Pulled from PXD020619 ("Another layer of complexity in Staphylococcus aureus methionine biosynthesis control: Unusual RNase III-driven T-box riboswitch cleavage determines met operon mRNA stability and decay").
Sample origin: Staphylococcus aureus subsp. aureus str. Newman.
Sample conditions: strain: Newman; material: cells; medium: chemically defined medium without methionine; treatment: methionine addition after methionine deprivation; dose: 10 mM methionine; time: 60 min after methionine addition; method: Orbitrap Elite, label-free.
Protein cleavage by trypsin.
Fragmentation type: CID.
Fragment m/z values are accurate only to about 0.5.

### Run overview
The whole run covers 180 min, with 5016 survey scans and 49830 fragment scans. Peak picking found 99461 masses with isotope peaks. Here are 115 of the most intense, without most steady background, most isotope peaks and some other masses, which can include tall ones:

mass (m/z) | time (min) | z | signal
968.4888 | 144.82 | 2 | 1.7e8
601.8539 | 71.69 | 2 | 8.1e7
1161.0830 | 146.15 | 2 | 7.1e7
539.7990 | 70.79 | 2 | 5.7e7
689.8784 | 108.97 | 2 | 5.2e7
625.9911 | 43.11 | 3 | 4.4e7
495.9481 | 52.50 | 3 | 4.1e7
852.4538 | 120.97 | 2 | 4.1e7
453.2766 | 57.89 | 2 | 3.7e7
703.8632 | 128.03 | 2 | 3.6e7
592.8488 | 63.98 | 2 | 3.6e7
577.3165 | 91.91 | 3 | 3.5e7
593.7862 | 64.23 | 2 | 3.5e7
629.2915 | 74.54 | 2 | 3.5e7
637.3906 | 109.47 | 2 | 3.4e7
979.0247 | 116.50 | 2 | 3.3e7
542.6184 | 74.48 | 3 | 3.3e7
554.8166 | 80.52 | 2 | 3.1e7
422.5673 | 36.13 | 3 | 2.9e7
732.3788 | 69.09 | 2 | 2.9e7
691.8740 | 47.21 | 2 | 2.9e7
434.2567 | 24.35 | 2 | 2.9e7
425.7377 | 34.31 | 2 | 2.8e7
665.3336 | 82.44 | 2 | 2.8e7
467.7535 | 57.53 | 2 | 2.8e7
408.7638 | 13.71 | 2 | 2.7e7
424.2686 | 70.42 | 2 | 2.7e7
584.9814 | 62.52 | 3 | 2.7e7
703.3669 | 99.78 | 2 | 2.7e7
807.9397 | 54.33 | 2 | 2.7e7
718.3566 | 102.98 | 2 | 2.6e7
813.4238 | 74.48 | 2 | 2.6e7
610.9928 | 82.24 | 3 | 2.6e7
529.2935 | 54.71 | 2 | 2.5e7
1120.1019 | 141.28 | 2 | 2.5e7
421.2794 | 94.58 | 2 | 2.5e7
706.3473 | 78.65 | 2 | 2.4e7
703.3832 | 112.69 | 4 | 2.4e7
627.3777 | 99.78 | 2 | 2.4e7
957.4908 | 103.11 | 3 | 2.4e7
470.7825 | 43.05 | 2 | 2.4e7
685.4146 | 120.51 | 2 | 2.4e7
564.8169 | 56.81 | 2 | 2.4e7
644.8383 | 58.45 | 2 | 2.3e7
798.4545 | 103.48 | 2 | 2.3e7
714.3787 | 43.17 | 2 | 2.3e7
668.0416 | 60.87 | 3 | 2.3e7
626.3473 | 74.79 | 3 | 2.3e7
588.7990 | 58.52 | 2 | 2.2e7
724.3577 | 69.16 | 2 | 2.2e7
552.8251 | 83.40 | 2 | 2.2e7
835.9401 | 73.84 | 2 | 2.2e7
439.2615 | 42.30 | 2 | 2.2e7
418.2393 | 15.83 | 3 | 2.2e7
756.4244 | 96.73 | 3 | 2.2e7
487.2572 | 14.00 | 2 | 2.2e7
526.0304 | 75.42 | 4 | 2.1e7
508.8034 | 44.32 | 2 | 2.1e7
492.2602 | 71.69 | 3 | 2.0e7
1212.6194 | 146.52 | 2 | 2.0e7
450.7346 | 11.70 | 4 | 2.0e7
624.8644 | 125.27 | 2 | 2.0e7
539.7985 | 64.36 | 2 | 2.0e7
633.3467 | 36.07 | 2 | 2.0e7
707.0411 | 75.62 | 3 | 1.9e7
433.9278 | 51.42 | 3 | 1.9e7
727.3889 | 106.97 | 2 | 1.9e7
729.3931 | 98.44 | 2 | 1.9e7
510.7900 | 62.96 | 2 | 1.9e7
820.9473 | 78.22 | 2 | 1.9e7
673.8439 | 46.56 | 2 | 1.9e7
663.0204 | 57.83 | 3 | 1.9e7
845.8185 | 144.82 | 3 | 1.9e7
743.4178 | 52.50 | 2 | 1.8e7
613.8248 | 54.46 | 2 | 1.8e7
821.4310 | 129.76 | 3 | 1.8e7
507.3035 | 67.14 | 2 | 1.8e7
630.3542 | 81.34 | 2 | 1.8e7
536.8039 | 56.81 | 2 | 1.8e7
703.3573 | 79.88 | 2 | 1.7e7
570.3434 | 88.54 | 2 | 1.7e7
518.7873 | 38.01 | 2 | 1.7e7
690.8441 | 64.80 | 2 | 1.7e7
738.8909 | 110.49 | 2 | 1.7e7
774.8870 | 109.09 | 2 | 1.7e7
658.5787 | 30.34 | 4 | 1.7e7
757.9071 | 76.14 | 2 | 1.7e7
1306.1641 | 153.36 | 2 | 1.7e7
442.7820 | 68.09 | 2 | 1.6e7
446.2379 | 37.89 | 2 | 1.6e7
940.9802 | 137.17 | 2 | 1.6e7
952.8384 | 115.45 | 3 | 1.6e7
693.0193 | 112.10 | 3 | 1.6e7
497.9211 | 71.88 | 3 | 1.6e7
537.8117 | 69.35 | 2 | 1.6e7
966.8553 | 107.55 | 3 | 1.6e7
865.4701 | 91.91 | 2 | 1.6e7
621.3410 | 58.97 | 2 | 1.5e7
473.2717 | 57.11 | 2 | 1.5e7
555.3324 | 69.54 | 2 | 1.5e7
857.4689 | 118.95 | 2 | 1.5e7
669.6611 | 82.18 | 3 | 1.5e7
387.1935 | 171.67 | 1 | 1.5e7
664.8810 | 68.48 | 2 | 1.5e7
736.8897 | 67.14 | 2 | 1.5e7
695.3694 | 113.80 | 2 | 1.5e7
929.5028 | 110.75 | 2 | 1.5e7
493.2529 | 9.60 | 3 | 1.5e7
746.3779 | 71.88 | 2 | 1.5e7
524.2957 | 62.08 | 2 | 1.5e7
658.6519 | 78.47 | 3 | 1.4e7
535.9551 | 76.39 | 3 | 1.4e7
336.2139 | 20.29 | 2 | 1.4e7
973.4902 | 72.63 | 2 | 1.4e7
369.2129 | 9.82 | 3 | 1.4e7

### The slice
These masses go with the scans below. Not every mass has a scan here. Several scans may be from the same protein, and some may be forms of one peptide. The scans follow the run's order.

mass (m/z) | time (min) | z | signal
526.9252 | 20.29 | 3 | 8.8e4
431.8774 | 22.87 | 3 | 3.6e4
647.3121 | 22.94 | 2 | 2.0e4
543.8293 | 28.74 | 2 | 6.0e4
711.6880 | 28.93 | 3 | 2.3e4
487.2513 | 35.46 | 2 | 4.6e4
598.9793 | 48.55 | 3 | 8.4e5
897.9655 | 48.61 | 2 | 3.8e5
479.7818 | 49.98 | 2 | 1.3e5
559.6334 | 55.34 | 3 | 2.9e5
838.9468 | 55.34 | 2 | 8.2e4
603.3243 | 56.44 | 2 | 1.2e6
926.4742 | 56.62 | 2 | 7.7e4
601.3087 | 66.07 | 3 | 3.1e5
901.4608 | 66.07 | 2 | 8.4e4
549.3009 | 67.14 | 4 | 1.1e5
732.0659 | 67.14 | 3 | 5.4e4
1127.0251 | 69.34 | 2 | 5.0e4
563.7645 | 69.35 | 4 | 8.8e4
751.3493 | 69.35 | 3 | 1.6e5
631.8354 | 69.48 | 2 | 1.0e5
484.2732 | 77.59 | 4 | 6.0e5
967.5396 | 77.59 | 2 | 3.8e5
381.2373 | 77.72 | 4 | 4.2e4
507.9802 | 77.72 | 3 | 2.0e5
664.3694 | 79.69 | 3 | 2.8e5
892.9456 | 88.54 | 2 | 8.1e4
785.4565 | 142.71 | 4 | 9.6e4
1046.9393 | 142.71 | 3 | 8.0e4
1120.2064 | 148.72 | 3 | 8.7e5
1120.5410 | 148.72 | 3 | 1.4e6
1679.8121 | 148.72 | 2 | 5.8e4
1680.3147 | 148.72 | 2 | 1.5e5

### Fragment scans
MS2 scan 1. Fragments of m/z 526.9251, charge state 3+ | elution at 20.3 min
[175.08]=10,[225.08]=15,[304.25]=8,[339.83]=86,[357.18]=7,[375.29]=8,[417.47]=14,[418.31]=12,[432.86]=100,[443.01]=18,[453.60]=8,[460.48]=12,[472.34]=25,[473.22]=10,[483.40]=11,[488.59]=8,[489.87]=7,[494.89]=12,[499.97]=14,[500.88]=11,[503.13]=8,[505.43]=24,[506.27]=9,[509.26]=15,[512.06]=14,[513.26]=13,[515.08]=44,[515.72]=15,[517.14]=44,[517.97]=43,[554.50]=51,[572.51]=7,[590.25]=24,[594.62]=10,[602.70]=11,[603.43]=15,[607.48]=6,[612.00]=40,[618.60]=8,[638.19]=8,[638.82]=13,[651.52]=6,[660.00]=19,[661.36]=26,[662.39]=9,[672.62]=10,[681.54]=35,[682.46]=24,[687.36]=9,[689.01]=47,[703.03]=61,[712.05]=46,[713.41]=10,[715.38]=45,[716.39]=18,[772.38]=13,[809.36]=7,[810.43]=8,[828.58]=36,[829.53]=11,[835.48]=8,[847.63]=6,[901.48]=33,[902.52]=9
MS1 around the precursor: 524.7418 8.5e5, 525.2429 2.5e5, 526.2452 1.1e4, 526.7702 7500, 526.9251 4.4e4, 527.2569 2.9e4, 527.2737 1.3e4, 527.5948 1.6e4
What it could be:
* SIRDNEGEAFRER, probability 0.99
Identified fragments:
* 175.08 = y1
* 304.25 = y2
* 339.83 = y5²⁺
* 357.18 = b3
* 432.86 = y7²⁺
* 460.48 = y3 or y11³⁺
* 472.34 = b4
* 473.22 = b4 isotope
* 554.50 = y9²⁺
* 607.48 = y4
* 612.00 = y10²⁺
* 638.19 = b11²⁺
* 661.36 = y5-NH3
* 662.39 = y5-NH3 isotope
* 703.03 = b12²⁺
* 715.38 = b6
* 716.39 = b6 isotope
* 772.38 = b7
* 901.48 = b8
* 902.52 = b8 isotope

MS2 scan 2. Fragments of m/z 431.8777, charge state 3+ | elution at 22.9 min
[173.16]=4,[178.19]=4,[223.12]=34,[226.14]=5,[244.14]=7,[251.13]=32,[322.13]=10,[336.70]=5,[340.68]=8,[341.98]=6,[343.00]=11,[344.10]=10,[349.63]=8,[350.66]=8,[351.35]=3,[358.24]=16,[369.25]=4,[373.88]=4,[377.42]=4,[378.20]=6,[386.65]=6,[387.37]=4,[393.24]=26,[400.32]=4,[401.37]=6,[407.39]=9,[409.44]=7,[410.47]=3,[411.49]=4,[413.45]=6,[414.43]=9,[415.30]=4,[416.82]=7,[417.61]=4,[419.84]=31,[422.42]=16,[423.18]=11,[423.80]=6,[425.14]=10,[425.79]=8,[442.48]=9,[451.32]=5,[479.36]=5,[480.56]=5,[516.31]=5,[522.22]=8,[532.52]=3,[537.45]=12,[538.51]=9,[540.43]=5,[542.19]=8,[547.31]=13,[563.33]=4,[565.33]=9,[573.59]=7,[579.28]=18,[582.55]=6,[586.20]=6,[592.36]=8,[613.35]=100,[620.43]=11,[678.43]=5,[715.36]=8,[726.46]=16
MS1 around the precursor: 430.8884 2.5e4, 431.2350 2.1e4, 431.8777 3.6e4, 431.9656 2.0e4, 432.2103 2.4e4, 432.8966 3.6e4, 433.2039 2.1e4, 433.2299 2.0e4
What it could be:
* SIRDNEGEAFR, probability 0.99
Identified fragments:
* 173.16 = a2
* 322.13 = y2
* 358.24 = b6²⁺
* 393.24 = y3
* 522.22 = y4
* 547.31 = y9²⁺
* 579.28 = y5
* 586.20 = b5
* 715.36 = b6

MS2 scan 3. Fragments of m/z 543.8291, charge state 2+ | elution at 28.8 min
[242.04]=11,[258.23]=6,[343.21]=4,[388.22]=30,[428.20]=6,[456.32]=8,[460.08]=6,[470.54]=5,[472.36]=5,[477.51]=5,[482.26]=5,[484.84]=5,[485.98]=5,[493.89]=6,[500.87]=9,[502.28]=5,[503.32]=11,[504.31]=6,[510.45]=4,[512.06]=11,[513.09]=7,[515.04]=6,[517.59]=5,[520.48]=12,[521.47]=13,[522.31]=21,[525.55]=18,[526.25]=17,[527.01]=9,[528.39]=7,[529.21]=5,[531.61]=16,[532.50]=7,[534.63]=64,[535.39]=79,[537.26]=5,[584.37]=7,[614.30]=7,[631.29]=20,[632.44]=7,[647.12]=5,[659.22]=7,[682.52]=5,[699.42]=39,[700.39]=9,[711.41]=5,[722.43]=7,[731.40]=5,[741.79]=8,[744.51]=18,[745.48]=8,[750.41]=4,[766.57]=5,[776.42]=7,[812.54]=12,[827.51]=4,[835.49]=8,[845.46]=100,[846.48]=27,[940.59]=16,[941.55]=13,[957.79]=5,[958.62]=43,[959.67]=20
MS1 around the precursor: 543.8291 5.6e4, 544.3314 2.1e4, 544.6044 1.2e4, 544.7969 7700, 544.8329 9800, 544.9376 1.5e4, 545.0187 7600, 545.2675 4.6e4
What it could be:
* KITIQDIQK, probability 0.99
Identified fragments:
* 258.23 = y2-NH3
* 343.21 = b3
* 388.22 = y3
* 456.32 = b4
* 503.32 = y4
* 534.63 = prec-H2O²⁺
* 584.37 = b5
* 614.30 = y5-NH3
* 631.29 = y5
* 632.44 = y5 isotope
* 699.42 = b6
* 700.39 = b6 isotope
* 744.51 = y6
* 745.48 = y6 isotope
* 812.54 = b7
* 827.51 = y7-H2O
* 845.46 = y7
* 846.48 = y7 isotope
* 940.59 = b8
* 958.62 = y8
* 959.67 = y8 isotope

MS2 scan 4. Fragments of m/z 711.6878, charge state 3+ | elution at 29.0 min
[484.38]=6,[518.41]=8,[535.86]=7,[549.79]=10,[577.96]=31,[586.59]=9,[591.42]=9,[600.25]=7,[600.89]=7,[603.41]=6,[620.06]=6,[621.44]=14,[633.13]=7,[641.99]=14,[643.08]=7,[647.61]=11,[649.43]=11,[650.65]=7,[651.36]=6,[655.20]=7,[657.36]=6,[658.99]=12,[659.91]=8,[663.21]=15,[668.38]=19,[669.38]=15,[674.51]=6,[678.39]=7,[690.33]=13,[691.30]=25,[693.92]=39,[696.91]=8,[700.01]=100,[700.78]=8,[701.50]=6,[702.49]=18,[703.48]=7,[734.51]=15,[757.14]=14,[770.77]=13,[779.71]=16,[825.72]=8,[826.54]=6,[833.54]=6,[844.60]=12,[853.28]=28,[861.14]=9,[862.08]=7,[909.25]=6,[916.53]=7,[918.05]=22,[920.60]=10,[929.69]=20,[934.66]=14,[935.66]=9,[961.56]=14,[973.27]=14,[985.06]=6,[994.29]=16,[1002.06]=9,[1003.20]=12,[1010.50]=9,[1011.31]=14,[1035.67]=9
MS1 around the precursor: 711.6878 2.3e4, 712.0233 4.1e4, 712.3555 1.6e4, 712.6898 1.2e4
What it could be:
* IGEEFGGRDHTTVIHAHEK, probability 0.99
Identified fragments:
* 484.38 = y4
* 518.41 = y9²⁺
* 549.79 = b10²⁺
* 577.96 = y10-H2O²⁺
* 591.42 = b11-H2O²⁺
* 603.41 = y5-H2O
* 621.44 = y5
* 690.33 = b7
* 734.51 = y6
* 757.14 = b14²⁺
* 779.71 = y14²⁺
* 825.72 = b15²⁺
* 833.54 = y7
* 853.28 = y15²⁺
* 861.14 = b16²⁺
* 920.60 = b17-H2O²⁺
* 929.69 = b17²⁺
* 934.66 = y8
* 935.66 = y8 isotope
* 961.56 = b9
* 994.29 = b18²⁺
* 1010.50 = y18²⁺
* 1035.67 = y9

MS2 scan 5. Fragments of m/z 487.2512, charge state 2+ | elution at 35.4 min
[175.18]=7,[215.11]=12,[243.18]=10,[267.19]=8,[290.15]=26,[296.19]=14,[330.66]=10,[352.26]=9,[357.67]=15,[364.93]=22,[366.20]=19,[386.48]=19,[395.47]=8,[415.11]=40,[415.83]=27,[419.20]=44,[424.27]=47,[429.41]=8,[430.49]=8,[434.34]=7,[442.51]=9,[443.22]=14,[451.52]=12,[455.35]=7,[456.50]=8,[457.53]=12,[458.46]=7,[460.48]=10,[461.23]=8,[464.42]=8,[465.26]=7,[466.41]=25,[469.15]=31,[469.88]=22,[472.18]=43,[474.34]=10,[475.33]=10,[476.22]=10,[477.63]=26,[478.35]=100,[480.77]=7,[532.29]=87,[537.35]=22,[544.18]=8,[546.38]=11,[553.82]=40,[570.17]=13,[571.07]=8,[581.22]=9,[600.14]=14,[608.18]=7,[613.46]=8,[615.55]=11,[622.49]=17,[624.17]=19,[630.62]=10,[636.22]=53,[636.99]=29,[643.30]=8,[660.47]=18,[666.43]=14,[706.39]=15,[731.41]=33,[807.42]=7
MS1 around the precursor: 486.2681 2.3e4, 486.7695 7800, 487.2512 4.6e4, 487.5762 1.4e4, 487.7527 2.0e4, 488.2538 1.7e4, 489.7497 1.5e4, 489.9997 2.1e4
What it could be:
* EIAQLEDR, probability 0.95
Identified fragments:
* 175.18 = y1
* 215.11 = a2
* 243.18 = b2
* 290.15 = y2
* 296.19 = b3-H2O
* 330.66 = y5²⁺
* 366.20 = y6²⁺
* 419.20 = y3
* 424.27 = b4-H2O
* 478.35 = prec-H2O²⁺
* 532.29 = y4
* 537.35 = b5-H2O
* 643.30 = y5-NH3
* 660.47 = y5
* 666.43 = b6-H2O
* 731.41 = y6

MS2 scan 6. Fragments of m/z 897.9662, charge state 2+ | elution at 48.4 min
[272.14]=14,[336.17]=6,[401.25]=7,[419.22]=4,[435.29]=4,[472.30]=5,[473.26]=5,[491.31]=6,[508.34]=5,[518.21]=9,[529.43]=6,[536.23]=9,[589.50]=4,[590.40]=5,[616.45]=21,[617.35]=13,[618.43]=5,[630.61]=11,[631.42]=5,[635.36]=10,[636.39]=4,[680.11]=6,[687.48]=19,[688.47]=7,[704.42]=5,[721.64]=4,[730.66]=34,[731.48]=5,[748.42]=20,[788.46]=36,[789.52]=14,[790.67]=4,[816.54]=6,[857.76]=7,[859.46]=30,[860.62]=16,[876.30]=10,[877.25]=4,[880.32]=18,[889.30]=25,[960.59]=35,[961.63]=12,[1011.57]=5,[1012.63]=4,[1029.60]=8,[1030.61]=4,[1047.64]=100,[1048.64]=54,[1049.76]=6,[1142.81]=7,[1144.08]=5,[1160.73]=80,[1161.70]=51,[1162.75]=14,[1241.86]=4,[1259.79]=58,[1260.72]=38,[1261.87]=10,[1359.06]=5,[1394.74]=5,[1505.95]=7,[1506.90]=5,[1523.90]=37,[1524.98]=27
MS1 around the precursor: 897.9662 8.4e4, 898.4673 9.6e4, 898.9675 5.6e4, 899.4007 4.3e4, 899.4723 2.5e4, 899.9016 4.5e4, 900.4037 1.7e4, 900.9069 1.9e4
What it could be:
* YGDTVVLSTATASKEPR, probability 0.99
Identified fragments:
* 272.14 = y2
* 336.17 = b3
* 401.25 = y3
* 419.22 = b4-H2O
* 508.34 = a5
* 518.21 = b5-H2O
* 529.43 = y4
* 536.23 = b5
* 616.45 = y5
* 630.61 = y12²⁺
* 635.36 = b6
* 636.39 = b6 isotope
* 680.11 = y13²⁺
* 687.48 = y6
* 688.47 = y6 isotope
* 730.66 = y14²⁺
* 748.42 = b7
* 788.46 = y7
* 789.52 = y7 isotope
* 816.54 = y16²⁺
* 859.46 = y8
* 860.62 = y8 isotope
* 889.30 = prec-H2O²⁺
* 960.59 = y9
* 961.63 = y9 isotope
* 1029.60 = y10-H2O
* 1047.64 = y10
* 1048.64 = y10 isotope
* 1142.81 = y11-H2O
* 1160.73 = y11
* 1161.70 = y11 isotope
* 1241.86 = y12-H2O
* 1259.79 = y12
* 1260.72 = y12 isotope
* 1394.74 = b14
* 1505.95 = b15-H2O
* 1523.90 = b15
* 1524.98 = b15 isotope

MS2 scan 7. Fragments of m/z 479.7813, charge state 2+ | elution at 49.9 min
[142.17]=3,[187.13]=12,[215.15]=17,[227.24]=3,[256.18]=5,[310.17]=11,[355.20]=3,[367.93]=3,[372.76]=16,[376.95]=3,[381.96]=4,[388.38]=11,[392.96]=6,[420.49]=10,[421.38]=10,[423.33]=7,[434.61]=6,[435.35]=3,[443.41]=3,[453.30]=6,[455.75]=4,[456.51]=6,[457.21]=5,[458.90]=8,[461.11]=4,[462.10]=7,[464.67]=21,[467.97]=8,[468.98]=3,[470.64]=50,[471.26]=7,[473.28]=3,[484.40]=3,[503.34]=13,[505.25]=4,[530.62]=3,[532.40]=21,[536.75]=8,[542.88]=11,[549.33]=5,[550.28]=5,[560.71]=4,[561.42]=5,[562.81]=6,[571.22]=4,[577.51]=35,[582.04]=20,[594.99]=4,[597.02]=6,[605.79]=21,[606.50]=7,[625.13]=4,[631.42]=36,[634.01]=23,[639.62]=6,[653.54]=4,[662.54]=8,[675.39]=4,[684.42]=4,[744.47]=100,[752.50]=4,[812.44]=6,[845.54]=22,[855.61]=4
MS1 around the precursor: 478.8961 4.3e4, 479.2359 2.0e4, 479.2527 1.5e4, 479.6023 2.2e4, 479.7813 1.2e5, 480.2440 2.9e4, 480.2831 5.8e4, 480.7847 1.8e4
Relative to scan 3, this peptide measures about 128.10 Da lighter. The peaks in common include scan 3's y3, y4, y5, y6 and y7. Moved by the same mass: that scan's b3 to 215.15 (b2 here), b7 to 684.42 (b6 here), b8 to 812.44 (b7 here).
What it could be:
* ITIQDIQK, probability 0.99
Identified fragments:
* 187.13 = a2
* 215.15 = b2
* 310.17 = b3-H2O
* 372.76 = y6²⁺
* 388.38 = y3
* 423.33 = y7²⁺
* 470.64 = prec-H2O²⁺
* 503.34 = y4
* 631.42 = y5
* 684.42 = b6
* 744.47 = y6
* 812.44 = b7
* 845.54 = y7

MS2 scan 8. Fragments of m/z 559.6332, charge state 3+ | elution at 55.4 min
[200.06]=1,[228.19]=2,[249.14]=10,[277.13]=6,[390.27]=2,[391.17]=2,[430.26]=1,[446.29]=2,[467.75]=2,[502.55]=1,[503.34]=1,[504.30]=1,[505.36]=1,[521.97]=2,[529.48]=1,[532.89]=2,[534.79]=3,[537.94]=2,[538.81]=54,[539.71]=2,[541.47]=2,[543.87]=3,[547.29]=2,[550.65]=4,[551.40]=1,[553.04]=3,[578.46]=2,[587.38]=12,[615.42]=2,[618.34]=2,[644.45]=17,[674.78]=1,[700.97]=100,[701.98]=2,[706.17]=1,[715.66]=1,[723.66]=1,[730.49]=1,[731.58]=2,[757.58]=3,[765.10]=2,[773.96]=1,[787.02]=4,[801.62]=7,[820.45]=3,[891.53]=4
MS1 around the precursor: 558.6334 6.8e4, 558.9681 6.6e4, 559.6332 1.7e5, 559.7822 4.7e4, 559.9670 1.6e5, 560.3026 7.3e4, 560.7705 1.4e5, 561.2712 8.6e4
What it could be:
* YIINPTVEEKEVSR, probability 0.99
Identified fragments:
* 249.14 = a2
* 277.13 = b2
* 538.81 = y9²⁺
* 587.38 = y10²⁺
* 644.45 = y11²⁺
* 700.97 = y12²⁺
* 757.58 = y13²⁺
* 801.62 = b7

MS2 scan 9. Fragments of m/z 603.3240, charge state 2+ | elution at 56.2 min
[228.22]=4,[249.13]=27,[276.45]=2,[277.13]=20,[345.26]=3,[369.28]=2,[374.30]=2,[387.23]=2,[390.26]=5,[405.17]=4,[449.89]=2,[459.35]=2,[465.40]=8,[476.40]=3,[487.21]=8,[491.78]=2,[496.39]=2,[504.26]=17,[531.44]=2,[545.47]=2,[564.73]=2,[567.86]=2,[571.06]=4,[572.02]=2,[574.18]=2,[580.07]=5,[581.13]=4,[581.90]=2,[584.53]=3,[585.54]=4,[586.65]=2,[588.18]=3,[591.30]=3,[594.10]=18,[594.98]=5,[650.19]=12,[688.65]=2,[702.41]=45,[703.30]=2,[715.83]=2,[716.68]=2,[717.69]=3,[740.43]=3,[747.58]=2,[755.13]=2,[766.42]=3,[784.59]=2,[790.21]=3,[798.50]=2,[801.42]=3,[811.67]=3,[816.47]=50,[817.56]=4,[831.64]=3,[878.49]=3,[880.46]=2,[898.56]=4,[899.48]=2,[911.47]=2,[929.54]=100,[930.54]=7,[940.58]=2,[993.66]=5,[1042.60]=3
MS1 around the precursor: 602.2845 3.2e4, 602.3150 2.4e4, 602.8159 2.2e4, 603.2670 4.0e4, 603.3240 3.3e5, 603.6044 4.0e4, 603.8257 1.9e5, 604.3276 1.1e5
Relative to scan 8, this peptide measures about 471.24 Da lighter. The peaks in common include scan 8's b2 and b7. Moved by the same mass, divided by the ion's charge: scan 8's y12²⁺ to 465.40 (y8²⁺ here).
What it could be:
* YIINPTVEEK, probability 0.99
Identified fragments:
* 249.13 = a2
* 277.13 = b2
* 387.23 = y3-H2O
* 390.26 = b3
* 405.17 = y3
* 465.40 = y8²⁺
* 476.40 = a4
* 504.26 = y4 or b4
* 594.10 = prec-H2O²⁺
* 702.41 = y6
* 703.30 = y6 isotope
* 801.42 = b7
* 816.47 = y7
* 817.56 = y7 isotope
* 911.47 = y8-H2O
* 929.54 = y8
* 930.54 = b8

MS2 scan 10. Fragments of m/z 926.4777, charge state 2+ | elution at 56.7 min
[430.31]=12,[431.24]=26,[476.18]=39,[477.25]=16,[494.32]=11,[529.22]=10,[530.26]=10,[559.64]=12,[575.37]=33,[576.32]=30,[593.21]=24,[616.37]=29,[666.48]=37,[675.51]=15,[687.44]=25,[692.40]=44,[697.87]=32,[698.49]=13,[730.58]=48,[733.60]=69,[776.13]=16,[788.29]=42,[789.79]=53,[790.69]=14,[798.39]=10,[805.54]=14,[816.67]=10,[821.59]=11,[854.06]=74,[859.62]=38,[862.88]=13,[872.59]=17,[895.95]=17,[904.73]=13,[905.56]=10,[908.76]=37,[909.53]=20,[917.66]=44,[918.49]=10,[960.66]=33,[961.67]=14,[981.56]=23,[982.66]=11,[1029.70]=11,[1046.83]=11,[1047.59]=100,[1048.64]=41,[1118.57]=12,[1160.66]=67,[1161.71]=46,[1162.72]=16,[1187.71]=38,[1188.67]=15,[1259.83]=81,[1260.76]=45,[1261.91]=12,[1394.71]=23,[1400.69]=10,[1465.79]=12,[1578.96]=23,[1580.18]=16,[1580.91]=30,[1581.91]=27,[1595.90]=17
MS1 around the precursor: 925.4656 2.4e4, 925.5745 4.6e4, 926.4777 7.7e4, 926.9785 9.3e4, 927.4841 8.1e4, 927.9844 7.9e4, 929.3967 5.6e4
Compared with scan 6, this peptide measures about 57.02 Da heavier. Recurring here: that scan's y6, y8, y9, y10, y11, y12, y14²⁺ and y16²⁺. Shifted by that mass: that scan's b5 to 593.21, b6 to 692.40, b7 to 805.54, b15 to 1580.91.
What it could be:
* (cam)-YGDTVVLSTATASKEPR, probability 0.60
* YGD(cam)TVVLSTATASKEPR, probability 0.10
Identified fragments (top candidate):
* 430.31 = y8²⁺
* 476.18 = b4-H2O
* 477.25 = b4-H2O isotope
* 494.32 = b4
* 529.22 = y4
* 575.37 = b5-H2O
* 593.21 = b5
* 616.37 = y5
* 687.44 = y6
* 692.40 = b6
* 730.58 = y14²⁺
* 788.29 = y7 or y15²⁺
* 805.54 = b7
* 816.67 = y16²⁺
* 859.62 = y8
* 917.66 = prec-H2O²⁺
* 960.66 = y9
* 961.67 = y9 isotope
* 1047.59 = y10
* 1048.64 = y10 isotope
* 1160.66 = y11
* 1161.71 = y11 isotope
* 1259.83 = y12
* 1260.76 = y12 isotope
* 1580.91 = b15
* 1581.91 = b15 isotope

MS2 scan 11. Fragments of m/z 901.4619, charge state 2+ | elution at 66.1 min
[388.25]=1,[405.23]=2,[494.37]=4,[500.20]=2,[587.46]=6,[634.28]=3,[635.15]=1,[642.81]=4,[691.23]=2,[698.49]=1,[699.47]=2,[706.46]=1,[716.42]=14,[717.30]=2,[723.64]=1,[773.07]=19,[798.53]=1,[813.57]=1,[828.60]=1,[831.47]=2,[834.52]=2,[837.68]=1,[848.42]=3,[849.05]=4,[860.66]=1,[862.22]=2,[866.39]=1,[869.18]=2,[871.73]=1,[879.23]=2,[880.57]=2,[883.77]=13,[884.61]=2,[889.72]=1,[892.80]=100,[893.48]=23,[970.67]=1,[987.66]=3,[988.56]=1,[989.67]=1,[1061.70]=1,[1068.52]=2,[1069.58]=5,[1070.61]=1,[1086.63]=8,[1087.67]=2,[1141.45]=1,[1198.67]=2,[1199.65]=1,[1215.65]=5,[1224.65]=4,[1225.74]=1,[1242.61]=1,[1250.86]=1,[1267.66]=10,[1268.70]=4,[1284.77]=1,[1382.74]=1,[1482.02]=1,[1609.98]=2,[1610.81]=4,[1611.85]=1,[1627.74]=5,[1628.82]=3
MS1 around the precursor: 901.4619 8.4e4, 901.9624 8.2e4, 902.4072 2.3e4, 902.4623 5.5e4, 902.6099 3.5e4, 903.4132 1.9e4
What it could be:
* QEFIPAERDEALVER, probability 0.99
Identified fragments:
* 494.37 = y8²⁺
* 587.46 = y5
* 642.81 = y11²⁺
* 716.42 = y6
* 717.30 = y6 isotope
* 773.07 = y13²⁺
* 892.80 = prec-H2O²⁺
* 987.66 = y8
* 988.56 = y8 isotope
* 1068.52 = b9-H2O
* 1069.58 = b9-NH3
* 1070.61 = b9-NH3 isotope
* 1086.63 = b9
* 1087.67 = b9 isotope
* 1198.67 = b10-NH3
* 1199.65 = b10-NH3 isotope
* 1215.65 = b10
* 1267.66 = y11-NH3
* 1610.81 = b14-NH3
* 1611.85 = b14-NH3 isotope
* 1627.74 = b14
* 1628.82 = b14 isotope

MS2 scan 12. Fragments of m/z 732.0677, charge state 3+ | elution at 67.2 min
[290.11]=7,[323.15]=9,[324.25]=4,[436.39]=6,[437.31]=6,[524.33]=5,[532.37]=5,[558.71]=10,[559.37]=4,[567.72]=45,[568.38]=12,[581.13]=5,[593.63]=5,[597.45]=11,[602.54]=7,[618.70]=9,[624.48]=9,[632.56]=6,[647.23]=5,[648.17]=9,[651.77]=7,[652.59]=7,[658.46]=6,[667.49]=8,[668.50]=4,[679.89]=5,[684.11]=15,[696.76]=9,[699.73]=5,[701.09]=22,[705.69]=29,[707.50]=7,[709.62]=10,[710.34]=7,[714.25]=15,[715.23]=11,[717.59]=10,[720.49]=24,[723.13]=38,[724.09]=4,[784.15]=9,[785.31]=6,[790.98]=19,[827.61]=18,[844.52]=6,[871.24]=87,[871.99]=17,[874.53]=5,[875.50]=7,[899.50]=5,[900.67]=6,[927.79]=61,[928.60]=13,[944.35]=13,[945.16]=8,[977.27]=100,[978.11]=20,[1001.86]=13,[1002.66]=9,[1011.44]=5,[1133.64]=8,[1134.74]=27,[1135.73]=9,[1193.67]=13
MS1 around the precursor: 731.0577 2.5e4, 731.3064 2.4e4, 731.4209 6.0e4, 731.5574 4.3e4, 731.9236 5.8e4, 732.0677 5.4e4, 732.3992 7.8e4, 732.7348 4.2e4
What it could be:
* QIVISSDRPPKEIAQLEDR, probability 0.99
Identified fragments:
* 290.11 = y2
* 323.15 = b3-H2O
* 436.39 = b4-H2O
* 524.33 = b5-NH3
* 532.37 = y4
* 581.13 = y15³⁺
* 618.70 = y16³⁺
* 648.17 = y11²⁺
* 714.25 = y6-NH3
* 717.59 = y12-H2O²⁺
* 784.15 = y13²⁺
* 827.61 = y14²⁺
* 844.52 = y7
* 871.24 = y15²⁺
* 899.50 = b8
* 927.79 = y16²⁺
* 977.27 = y17²⁺

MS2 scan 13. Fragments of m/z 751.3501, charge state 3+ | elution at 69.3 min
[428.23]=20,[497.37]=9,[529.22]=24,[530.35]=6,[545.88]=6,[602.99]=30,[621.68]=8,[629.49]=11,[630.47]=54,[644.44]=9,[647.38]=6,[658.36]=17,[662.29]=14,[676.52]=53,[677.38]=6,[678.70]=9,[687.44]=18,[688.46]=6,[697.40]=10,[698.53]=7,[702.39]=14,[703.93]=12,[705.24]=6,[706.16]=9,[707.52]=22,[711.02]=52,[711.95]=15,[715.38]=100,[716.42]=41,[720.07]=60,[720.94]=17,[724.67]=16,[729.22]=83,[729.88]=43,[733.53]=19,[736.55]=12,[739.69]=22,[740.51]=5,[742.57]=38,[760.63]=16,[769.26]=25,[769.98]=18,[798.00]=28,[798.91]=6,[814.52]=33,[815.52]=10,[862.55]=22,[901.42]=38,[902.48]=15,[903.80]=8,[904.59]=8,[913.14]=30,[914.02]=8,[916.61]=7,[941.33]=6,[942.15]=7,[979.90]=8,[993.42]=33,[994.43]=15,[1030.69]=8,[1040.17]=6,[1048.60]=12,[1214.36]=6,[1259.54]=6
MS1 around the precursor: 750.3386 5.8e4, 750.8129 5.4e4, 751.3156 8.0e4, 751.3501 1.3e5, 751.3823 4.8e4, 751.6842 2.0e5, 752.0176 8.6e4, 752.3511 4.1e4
What it could be:
* FM(ox)HHYNFPNFSVGETGPVR, probability 0.99
Identified fragments:
* 428.23 = y4
* 497.37 = b7²⁺
* 529.22 = y5
* 530.35 = y5 isotope
* 545.88 = b8²⁺
* 602.99 = b9²⁺
* 630.47 = y12²⁺
* 658.36 = y6
* 676.52 = b10²⁺
* 697.40 = y7-H2O
* 702.39 = y18³⁺
* 703.93 = y13²⁺
* 711.02 = b11-H2O²⁺
* 715.38 = y7
* 716.42 = y7 isotope
* 720.07 = b11²⁺
* 769.26 = b12²⁺
* 798.00 = b13²⁺
* 814.52 = y8
* 815.52 = y8 isotope
* 862.55 = b14²⁺
* 901.42 = y9
* 902.48 = y9 isotope
* 913.14 = b15²⁺
* 941.33 = b16²⁺
* 979.90 = y17²⁺
* 993.42 = b7
* 994.43 = b7 isotope
* 1048.60 = y10
* 1259.54 = y12

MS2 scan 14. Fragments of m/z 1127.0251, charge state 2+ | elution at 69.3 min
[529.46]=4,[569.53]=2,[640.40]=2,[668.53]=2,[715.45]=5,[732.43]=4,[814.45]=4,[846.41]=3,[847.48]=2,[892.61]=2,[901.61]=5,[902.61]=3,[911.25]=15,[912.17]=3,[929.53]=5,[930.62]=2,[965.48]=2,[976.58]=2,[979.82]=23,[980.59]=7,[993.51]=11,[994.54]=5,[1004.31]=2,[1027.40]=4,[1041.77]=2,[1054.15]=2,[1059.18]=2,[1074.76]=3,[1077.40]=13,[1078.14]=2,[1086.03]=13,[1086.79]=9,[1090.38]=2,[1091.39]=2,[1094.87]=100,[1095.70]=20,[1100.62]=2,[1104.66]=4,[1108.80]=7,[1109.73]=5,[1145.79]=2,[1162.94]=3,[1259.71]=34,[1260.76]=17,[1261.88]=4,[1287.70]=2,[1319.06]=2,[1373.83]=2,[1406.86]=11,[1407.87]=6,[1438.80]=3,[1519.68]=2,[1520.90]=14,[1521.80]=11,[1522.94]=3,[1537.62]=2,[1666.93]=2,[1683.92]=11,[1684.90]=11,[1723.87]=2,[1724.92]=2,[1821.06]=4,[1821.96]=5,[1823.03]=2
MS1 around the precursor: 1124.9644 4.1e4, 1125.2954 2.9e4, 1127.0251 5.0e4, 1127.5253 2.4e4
What it could be:
* FM(ox)HHYNFPNFSVGETGPVR at M+1, probability 0.95
Identified fragments:
* 529.46 = y5
* 715.45 = y7
* 732.43 = b5
* 814.45 = y8
* 846.41 = b6
* 847.48 = b6 isotope
* 901.61 = y9
* 902.61 = y9 isotope
* 911.25 = y16²⁺
* 976.58 = b7-NH3
* 979.82 = y17²⁺
* 993.51 = b7
* 994.54 = b7 isotope
* 1145.79 = y11-NH3
* 1259.71 = y12
* 1260.76 = y12 isotope
* 1406.86 = y13
* 1407.87 = y13 isotope
* 1438.80 = b11
* 1519.68 = b12-H2O
* 1520.90 = y14
* 1521.80 = y14 isotope
* 1683.92 = y15
* 1684.90 = y15 isotope
* 1723.87 = b14
* 1724.92 = b14 isotope
* 1821.06 = y16
* 1821.96 = y16 isotope

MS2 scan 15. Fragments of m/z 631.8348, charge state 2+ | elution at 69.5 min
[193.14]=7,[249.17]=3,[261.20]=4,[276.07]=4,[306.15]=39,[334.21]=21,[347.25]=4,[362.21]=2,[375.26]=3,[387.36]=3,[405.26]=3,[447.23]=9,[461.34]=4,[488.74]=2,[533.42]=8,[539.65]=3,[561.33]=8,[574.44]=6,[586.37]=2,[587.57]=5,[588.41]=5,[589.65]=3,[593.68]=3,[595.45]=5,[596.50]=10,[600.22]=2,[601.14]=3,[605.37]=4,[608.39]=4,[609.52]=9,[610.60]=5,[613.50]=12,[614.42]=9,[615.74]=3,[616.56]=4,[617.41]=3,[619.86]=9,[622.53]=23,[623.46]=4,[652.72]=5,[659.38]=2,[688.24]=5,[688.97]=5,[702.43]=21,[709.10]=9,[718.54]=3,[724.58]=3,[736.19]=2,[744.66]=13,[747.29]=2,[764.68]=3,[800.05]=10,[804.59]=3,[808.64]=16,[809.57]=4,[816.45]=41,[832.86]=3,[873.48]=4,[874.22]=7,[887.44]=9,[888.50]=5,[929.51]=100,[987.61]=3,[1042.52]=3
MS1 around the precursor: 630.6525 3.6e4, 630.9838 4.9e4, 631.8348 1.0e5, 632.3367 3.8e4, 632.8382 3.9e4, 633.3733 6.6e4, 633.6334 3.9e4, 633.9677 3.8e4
Relative to scan 9, the neutral mass is about 57.02 Da heavier. Recurring here: scan 9's y3, y6, y7 and y8. Shifted by that mass: that scan's b2 to 334.21, b3 to 447.23, b8 to 987.61.
What it could be:
* (cam)-YIINPTVEEK, probability 0.85
Identified fragments:
* 193.14 = a1
* 276.07 = y2
* 306.15 = a2
* 334.21 = b2
* 405.26 = y3
* 447.23 = b3
* 533.42 = a4
* 561.33 = b4
* 588.41 = y5-NH3
* 605.37 = y5
* 702.43 = y6
* 816.45 = y7
* 929.51 = y8
* 987.61 = b8
* 1042.52 = y9

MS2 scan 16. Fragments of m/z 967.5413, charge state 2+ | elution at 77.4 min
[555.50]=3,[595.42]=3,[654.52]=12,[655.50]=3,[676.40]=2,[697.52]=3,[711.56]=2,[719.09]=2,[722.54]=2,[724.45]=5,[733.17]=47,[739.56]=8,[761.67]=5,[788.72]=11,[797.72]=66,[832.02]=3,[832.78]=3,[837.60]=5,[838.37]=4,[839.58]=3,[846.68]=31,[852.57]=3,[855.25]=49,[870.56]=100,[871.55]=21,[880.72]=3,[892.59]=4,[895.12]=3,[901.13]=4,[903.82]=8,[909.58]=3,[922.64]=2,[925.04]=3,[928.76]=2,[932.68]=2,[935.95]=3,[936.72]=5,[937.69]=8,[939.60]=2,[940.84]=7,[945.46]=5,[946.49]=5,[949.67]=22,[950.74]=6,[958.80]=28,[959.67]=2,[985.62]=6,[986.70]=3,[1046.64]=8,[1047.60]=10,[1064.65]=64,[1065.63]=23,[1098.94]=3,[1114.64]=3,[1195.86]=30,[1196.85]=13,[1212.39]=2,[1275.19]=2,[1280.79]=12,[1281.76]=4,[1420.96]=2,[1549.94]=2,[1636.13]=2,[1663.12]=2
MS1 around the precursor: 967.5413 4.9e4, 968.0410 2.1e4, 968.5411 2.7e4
What it could be:
* KPDEIRPLDSEVGILPR, probability 0.99
Identified fragments:
* 654.52 = y6
* 655.50 = y6 isotope
* 711.56 = a6
* 722.54 = b6-NH3
* 733.17 = y13²⁺
* 739.56 = b6
* 788.72 = y14-H2O²⁺
* 797.72 = y14²⁺
* 852.57 = y8-H2O
* 855.25 = y15²⁺
* 870.56 = y8
* 871.55 = y8 isotope
* 903.82 = y16²⁺
* 932.68 = b8-NH3
* 949.67 = b8
* 950.74 = b8 isotope
* 958.80 = prec-H2O²⁺
* 985.62 = y9
* 986.70 = y9 isotope
* 1046.64 = b9-H2O
* 1047.60 = b9-NH3
* 1064.65 = b9
* 1065.63 = b9 isotope
* 1195.86 = y11
* 1196.85 = y11 isotope
* 1280.79 = b11
* 1281.76 = b11 isotope
* 1549.94 = b14
* 1663.12 = b15

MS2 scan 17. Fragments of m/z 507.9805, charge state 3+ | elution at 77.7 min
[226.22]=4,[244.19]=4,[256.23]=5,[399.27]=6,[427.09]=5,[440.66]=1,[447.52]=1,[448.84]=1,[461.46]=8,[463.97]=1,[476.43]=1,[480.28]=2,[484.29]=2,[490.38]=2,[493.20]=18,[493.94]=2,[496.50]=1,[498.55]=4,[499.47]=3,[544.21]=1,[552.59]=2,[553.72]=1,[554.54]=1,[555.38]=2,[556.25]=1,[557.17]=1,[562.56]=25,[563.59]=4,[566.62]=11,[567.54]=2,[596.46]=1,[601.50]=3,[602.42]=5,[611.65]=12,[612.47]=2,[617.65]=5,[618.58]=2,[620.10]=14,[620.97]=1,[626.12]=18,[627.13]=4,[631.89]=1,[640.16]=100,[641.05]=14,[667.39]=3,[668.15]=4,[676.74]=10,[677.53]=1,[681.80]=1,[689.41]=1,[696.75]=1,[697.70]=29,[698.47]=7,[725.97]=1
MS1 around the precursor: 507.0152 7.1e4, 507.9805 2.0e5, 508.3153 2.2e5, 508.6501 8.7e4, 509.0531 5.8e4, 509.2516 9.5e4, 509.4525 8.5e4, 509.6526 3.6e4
What it could be:
* (cam)-LIDRPIRPLFPK, probability 0.85
Identified fragments:
* 226.22 = y2-H2O
* 244.19 = y2
* 256.23 = a2
* 399.27 = b3
* 461.46 = b7²⁺
* 484.29 = y8²⁺
* 562.56 = y9²⁺
* 566.62 = b9²⁺
* 601.50 = y5
* 620.10 = y10²⁺
* 640.16 = b10²⁺
* 676.74 = y11²⁺

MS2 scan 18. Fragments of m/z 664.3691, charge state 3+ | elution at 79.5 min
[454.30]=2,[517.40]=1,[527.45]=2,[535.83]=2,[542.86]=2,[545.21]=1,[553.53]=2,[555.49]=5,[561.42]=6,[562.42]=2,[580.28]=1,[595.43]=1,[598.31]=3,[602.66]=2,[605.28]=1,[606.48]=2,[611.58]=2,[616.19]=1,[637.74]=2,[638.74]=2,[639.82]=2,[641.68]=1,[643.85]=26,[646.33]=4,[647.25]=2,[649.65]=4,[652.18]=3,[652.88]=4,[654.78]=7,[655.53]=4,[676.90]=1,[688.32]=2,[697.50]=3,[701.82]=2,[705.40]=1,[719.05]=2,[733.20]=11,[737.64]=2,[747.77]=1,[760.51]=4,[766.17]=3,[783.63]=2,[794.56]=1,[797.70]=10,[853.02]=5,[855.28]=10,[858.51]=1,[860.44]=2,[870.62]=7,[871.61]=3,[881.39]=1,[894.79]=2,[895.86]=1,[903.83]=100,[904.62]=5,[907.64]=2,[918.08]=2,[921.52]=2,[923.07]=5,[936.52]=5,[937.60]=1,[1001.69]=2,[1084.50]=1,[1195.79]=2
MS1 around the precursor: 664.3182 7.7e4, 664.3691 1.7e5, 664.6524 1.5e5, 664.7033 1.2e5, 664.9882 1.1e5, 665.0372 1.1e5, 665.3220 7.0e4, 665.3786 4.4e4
Against scan 16, this peptide measures about 57.02 Da heavier. Recurring here: that scan's y8, y13²⁺, y14²⁺, y15²⁺ and y16²⁺.
What it could be:
* (cam)-KPDEIRPLDSEVGILPR, probability 0.55
* K(cam)PDEIRPLDSEVGILPR, probability 0.35
Identified fragments (top candidate):
* 555.49 = y5
* 561.42 = b9²⁺
* 733.20 = y13²⁺
* 797.70 = y14²⁺
* 855.28 = y15²⁺
* 870.62 = y8
* 871.61 = y8 isotope
* 903.83 = y16²⁺

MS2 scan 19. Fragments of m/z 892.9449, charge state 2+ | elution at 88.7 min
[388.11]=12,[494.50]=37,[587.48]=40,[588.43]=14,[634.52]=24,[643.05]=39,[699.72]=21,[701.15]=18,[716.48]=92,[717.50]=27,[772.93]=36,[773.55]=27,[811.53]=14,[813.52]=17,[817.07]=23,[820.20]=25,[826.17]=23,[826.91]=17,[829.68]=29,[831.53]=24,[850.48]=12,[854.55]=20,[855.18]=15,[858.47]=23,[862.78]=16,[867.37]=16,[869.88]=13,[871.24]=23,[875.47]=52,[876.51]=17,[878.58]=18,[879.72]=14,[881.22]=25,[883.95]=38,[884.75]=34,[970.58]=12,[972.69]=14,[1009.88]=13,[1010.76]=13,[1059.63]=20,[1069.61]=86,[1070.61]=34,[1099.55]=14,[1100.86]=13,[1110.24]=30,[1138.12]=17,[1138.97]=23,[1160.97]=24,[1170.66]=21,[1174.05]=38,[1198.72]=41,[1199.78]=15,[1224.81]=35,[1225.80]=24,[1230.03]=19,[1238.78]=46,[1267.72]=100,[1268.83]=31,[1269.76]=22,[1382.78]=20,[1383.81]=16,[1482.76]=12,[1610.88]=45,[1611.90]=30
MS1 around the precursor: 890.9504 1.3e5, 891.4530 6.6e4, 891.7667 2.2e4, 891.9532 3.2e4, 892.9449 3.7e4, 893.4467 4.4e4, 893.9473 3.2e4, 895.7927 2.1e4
Relative to scan 11, this peptide measures about 17.03 Da lighter. The peaks in common include scan 11's y5, y6, y8²⁺, y11²⁺ and y13²⁺. Shifted by that mass: that scan's b9 to 1069.61, b10 to 1198.72, b14 to 1610.88.
What it could be:
* (pyro)-QEFIPAERDEALVER, probability 0.99
Identified fragments:
* 388.11 = b3
* 494.50 = y8²⁺
* 587.48 = y5
* 588.43 = y5 isotope
* 643.05 = y11²⁺
* 699.72 = y12²⁺
* 716.48 = y6
* 717.50 = y6 isotope
* 772.93 = y13²⁺
* 813.52 = y7-H2O
* 831.53 = y7
* 883.95 = prec-H2O²⁺
* 970.58 = y8-NH3
* 1069.61 = b9
* 1070.61 = b9 isotope
* 1170.66 = y10-NH3 or a10
* 1198.72 = b10
* 1199.78 = b10 isotope
* 1267.72 = y11-NH3
* 1268.83 = y11-NH3 isotope
* 1382.78 = b12
* 1383.81 = b12 isotope
* 1610.88 = b14
* 1611.90 = b14 isotope

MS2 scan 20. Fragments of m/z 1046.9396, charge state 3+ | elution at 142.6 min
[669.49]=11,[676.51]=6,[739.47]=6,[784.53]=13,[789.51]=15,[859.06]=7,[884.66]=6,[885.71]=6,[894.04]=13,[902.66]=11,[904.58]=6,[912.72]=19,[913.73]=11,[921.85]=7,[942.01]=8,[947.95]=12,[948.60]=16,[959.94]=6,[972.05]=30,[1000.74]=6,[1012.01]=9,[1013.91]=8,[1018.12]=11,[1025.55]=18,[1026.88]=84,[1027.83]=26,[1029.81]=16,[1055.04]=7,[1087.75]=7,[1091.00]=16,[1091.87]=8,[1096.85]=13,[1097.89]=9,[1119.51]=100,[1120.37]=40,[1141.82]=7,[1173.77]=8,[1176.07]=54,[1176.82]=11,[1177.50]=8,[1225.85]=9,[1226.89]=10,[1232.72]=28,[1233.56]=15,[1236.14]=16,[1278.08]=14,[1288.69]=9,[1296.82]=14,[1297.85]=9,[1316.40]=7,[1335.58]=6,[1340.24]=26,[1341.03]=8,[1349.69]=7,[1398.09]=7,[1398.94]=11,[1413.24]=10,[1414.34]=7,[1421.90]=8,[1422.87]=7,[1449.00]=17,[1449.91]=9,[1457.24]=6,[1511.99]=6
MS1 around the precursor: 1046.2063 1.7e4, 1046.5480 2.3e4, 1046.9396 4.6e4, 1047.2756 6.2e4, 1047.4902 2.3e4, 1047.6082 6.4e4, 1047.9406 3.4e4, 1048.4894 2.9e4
What it could be:
* LLAYSQLLGKPITTELTAEALKDIIQAPK, probability 0.99
Identified fragments:
* 669.49 = y6
* 676.51 = b6
* 784.53 = y7
* 789.51 = b7
* 884.66 = b8-H2O
* 902.66 = b8
* 912.72 = y8 or y17-H2O²⁺
* 972.05 = y27³⁺
* 1025.55 = y9
* 1026.88 = y19²⁺
* 1087.75 = b10
* 1091.00 = y20²⁺
* 1096.85 = y10
* 1097.89 = y10 isotope
* 1119.51 = y21²⁺
* 1176.07 = y22²⁺
* 1225.85 = y11
* 1226.89 = b23-H2O²⁺
* 1232.72 = y23²⁺
* 1296.82 = y12
* 1398.94 = b13

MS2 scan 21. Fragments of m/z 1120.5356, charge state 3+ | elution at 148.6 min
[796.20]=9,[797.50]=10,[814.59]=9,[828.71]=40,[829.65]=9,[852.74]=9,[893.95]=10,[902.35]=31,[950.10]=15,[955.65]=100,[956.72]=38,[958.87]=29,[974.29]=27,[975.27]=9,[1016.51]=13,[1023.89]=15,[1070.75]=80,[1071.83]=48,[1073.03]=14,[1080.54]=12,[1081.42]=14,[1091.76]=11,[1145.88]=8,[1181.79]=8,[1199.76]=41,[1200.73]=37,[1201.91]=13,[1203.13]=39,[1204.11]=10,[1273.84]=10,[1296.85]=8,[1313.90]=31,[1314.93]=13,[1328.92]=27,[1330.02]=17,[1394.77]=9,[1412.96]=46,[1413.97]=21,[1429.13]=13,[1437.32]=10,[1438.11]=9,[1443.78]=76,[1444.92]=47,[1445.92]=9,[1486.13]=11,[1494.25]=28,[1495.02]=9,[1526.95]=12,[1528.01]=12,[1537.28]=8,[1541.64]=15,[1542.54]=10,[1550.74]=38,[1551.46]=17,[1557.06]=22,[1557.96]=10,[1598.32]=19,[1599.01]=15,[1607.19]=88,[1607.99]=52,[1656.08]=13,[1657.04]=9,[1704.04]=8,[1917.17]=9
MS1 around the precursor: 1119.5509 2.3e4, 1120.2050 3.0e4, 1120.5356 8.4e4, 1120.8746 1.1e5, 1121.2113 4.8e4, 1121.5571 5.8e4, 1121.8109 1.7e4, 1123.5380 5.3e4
What it could be:
* DENLDNLKEEIVN(deam)EFIDEEDPENELLIK, probability 0.85
Identified fragments:
* 797.50 = b7-NH3
* 814.59 = b7
* 852.74 = y14²⁺
* 902.35 = b15²⁺
* 955.65 = y8
* 956.72 = y8 isotope
* 1070.75 = y9
* 1071.83 = y9 isotope
* 1081.42 = b18²⁺
* 1181.79 = y10-H2O
* 1199.76 = y10
* 1203.13 = b20²⁺
* 1273.84 = y21²⁺
* 1296.85 = b11-NH3
* 1313.90 = b11
* 1314.93 = b11 isotope
* 1328.92 = y11
* 1330.02 = y11 isotope
* 1412.96 = b12
* 1413.97 = b12 isotope
* 1443.78 = y12
* 1494.25 = b25²⁺
* 1550.74 = b26²⁺
* 1557.06 = y13
* 1557.96 = y13 isotope
* 1607.19 = b27²⁺
* 1704.04 = y14
* 1917.17 = b16

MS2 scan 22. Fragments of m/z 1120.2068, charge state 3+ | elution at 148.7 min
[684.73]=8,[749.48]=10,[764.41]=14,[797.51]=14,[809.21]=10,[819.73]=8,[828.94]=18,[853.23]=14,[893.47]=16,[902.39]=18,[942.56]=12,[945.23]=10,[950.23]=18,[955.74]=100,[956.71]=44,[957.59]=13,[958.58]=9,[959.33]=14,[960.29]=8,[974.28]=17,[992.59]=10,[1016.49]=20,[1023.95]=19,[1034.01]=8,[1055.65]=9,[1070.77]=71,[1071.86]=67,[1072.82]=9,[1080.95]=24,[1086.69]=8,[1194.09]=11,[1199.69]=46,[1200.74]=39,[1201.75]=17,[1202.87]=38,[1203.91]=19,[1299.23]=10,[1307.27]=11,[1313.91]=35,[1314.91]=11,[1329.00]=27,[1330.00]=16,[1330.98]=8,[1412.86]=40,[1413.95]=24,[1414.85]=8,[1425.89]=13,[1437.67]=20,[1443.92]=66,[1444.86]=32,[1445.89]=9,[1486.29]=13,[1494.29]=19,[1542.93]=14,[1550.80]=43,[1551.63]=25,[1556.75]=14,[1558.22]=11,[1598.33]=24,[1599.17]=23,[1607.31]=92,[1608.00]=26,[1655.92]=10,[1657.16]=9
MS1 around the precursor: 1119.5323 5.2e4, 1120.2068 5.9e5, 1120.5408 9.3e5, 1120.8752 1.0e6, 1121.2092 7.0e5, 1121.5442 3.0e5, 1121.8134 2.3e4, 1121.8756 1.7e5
Relative to scan 21, this peptide measures about 0.99 Da lighter. Recurring here: that scan's b15²⁺, b20²⁺, y8, y9, y10, y11, y12 and y13.
What it could be:
* DENLDNLKEEIVNEFIDEEDPENELLIK, probability 0.99
Identified fragments:
* 797.51 = b7-NH3
* 819.73 = b14-H2O²⁺
* 902.39 = b15²⁺
* 942.56 = b8
* 955.74 = y8
* 956.71 = y8 isotope
* 974.28 = y16²⁺
* 1023.95 = y17²⁺
* 1070.77 = y9
* 1199.69 = y10
* 1202.87 = b20²⁺
* 1313.91 = b11
* 1314.91 = b11 isotope
* 1329.00 = y11
* 1412.86 = b12
* 1413.95 = b12 isotope
* 1425.89 = y12-H2O
* 1443.92 = y12
* 1444.86 = y12 isotope
* 1556.75 = y13
* 1558.22 = y26²⁺
* 1655.92 = b14

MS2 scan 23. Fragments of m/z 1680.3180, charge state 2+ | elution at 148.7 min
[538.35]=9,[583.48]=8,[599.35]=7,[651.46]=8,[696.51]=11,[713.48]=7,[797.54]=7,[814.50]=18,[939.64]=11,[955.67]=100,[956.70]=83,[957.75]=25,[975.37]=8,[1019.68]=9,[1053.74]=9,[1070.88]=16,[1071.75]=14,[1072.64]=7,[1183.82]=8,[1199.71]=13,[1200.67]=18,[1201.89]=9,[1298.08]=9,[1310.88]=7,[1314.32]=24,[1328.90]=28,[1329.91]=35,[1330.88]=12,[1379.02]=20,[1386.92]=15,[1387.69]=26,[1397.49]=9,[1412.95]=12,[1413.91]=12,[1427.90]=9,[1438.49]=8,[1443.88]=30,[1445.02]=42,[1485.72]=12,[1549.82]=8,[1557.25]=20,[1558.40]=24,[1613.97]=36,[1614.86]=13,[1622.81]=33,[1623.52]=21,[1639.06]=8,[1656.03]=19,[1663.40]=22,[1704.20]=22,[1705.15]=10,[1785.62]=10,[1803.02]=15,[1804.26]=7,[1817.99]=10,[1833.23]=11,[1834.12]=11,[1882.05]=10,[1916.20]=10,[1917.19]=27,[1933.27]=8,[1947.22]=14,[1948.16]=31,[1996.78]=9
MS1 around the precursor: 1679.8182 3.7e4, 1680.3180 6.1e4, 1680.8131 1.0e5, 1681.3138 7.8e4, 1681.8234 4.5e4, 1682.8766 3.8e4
What it could be:
* DENLDNLKEEIVNEFIDEEDPENELLIK at M+1, probability 0.70
* DENLDN(deam)LKEEIVNEFIDEEDPENELLIK, probability 0.15
* DENLDNLKEEIVN(deam)EFIDEEDPENELLIK, probability 0.10
* DEN(deam)LDNLKEEIVNEFIDEEDPENELLIK, probability 0.05
Identified fragments (top candidate):
* 797.54 = b7-NH3
* 814.50 = b7
* 955.67 = y8
* 1053.74 = b9-H2O or y9-NH3
* 1070.88 = y9
* 1183.82 = b10-NH3
* 1199.71 = y10
* 1200.67 = b10
* 1310.88 = y11-H2O
* 1328.90 = y11
* 1329.91 = y22²⁺
* 1386.92 = y23²⁺
* 1412.95 = b12
* 1413.91 = b12 isotope
* 1443.88 = y12
* 1639.06 = b14-NH3
* 1656.03 = b14
* 1704.20 = y14
* 1705.15 = y14 isotope
* 1803.02 = b15
* 1833.23 = y15
* 1834.12 = y15 isotope
* 1916.20 = b16
* 1947.22 = y16

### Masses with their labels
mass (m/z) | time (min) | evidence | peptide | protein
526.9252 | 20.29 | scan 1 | SIRDNEGEAFRER | dnaA
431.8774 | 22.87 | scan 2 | SIRDNEGEAFR | dnaA
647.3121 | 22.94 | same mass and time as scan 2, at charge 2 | SIRDNEGEAFR | dnaA
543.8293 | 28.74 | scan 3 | KITIQDIQK | dnaA
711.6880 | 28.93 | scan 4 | IGEEFGGRDHTTVIHAHEK | dnaA
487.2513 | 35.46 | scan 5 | EIAQLEDR | dnaA
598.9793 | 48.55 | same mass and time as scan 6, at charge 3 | YGDTVVLSTATASKEPR | pnp
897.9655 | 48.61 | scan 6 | YGDTVVLSTATASKEPR | pnp
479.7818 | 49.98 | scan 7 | ITIQDIQK | dnaA
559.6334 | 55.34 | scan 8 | YIINPTVEEKEVSR | pnp
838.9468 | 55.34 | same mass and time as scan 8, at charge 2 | YIINPTVEEKEVSR | pnp
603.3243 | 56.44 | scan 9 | YIINPTVEEK | pnp
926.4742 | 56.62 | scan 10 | (cam)-YGDTVVLSTATASKEPR (uncertain) | pnp, if the peptide is right
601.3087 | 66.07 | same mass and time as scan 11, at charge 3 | QEFIPAERDEALVER | pnp
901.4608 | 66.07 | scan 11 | QEFIPAERDEALVER | pnp
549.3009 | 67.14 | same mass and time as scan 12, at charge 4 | QIVISSDRPPKEIAQLEDR | dnaA
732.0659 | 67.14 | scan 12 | QIVISSDRPPKEIAQLEDR | dnaA
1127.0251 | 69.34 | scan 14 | FM(ox)HHYNFPNFSVGETGPVR at M+1 | pnp
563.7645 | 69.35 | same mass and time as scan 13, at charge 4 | FM(ox)HHYNFPNFSVGETGPVR | pnp
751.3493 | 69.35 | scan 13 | FM(ox)HHYNFPNFSVGETGPVR | pnp
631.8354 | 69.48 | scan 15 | (cam)-YIINPTVEEK | pnp
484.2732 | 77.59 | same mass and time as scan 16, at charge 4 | KPDEIRPLDSEVGILPR | pnp
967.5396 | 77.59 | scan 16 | KPDEIRPLDSEVGILPR | pnp
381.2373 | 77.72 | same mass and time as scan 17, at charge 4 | (cam)-LIDRPIRPLFPK | pnp
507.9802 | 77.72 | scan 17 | (cam)-LIDRPIRPLFPK | pnp
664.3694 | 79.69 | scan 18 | (cam)-KPDEIRPLDSEVGILPR (site uncertain) | pnp
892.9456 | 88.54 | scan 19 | (pyro)-QEFIPAERDEALVER | pnp
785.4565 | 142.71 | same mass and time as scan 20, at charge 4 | LLAYSQLLGKPITTELTAEALKDIIQAPK | dnaA
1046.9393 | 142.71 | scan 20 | LLAYSQLLGKPITTELTAEALKDIIQAPK | dnaA
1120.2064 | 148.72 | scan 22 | DENLDNLKEEIVNEFIDEEDPENELLIK | pnp
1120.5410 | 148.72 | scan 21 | DENLDNLKEEIVN(deam)EFIDEEDPENELLIK | pnp
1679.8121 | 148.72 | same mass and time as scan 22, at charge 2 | DENLDNLKEEIVNEFIDEEDPENELLIK | pnp
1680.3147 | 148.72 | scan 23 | DENLDNLKEEIVNEFIDEEDPENELLIK at M+1 (uncertain) | pnp

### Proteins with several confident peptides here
- Scans 1, 2, 3, 4, 5, 7, 12 and 20: 8 peptides of Chromosomal replication initiator protein DnaA (dnaA, A6QD41). These scans cover residues 197-209, 247-265, 327-355, 358-366 and 410-428 of its 453 residues.
- Scans 6, 8, 9, 11, 13, 14, 15, 16, 17, 18, 19, 21, 22 and 23: 8 peptides of Polyribonucleotide nucleotidyltransferase (pnp, A6QGH3). These scans cover residues 36-52, 94-105, 161-174, 231-245, 268-295, 324-340 and 380-398 of its 698 residues. Scan 10 may belong here too.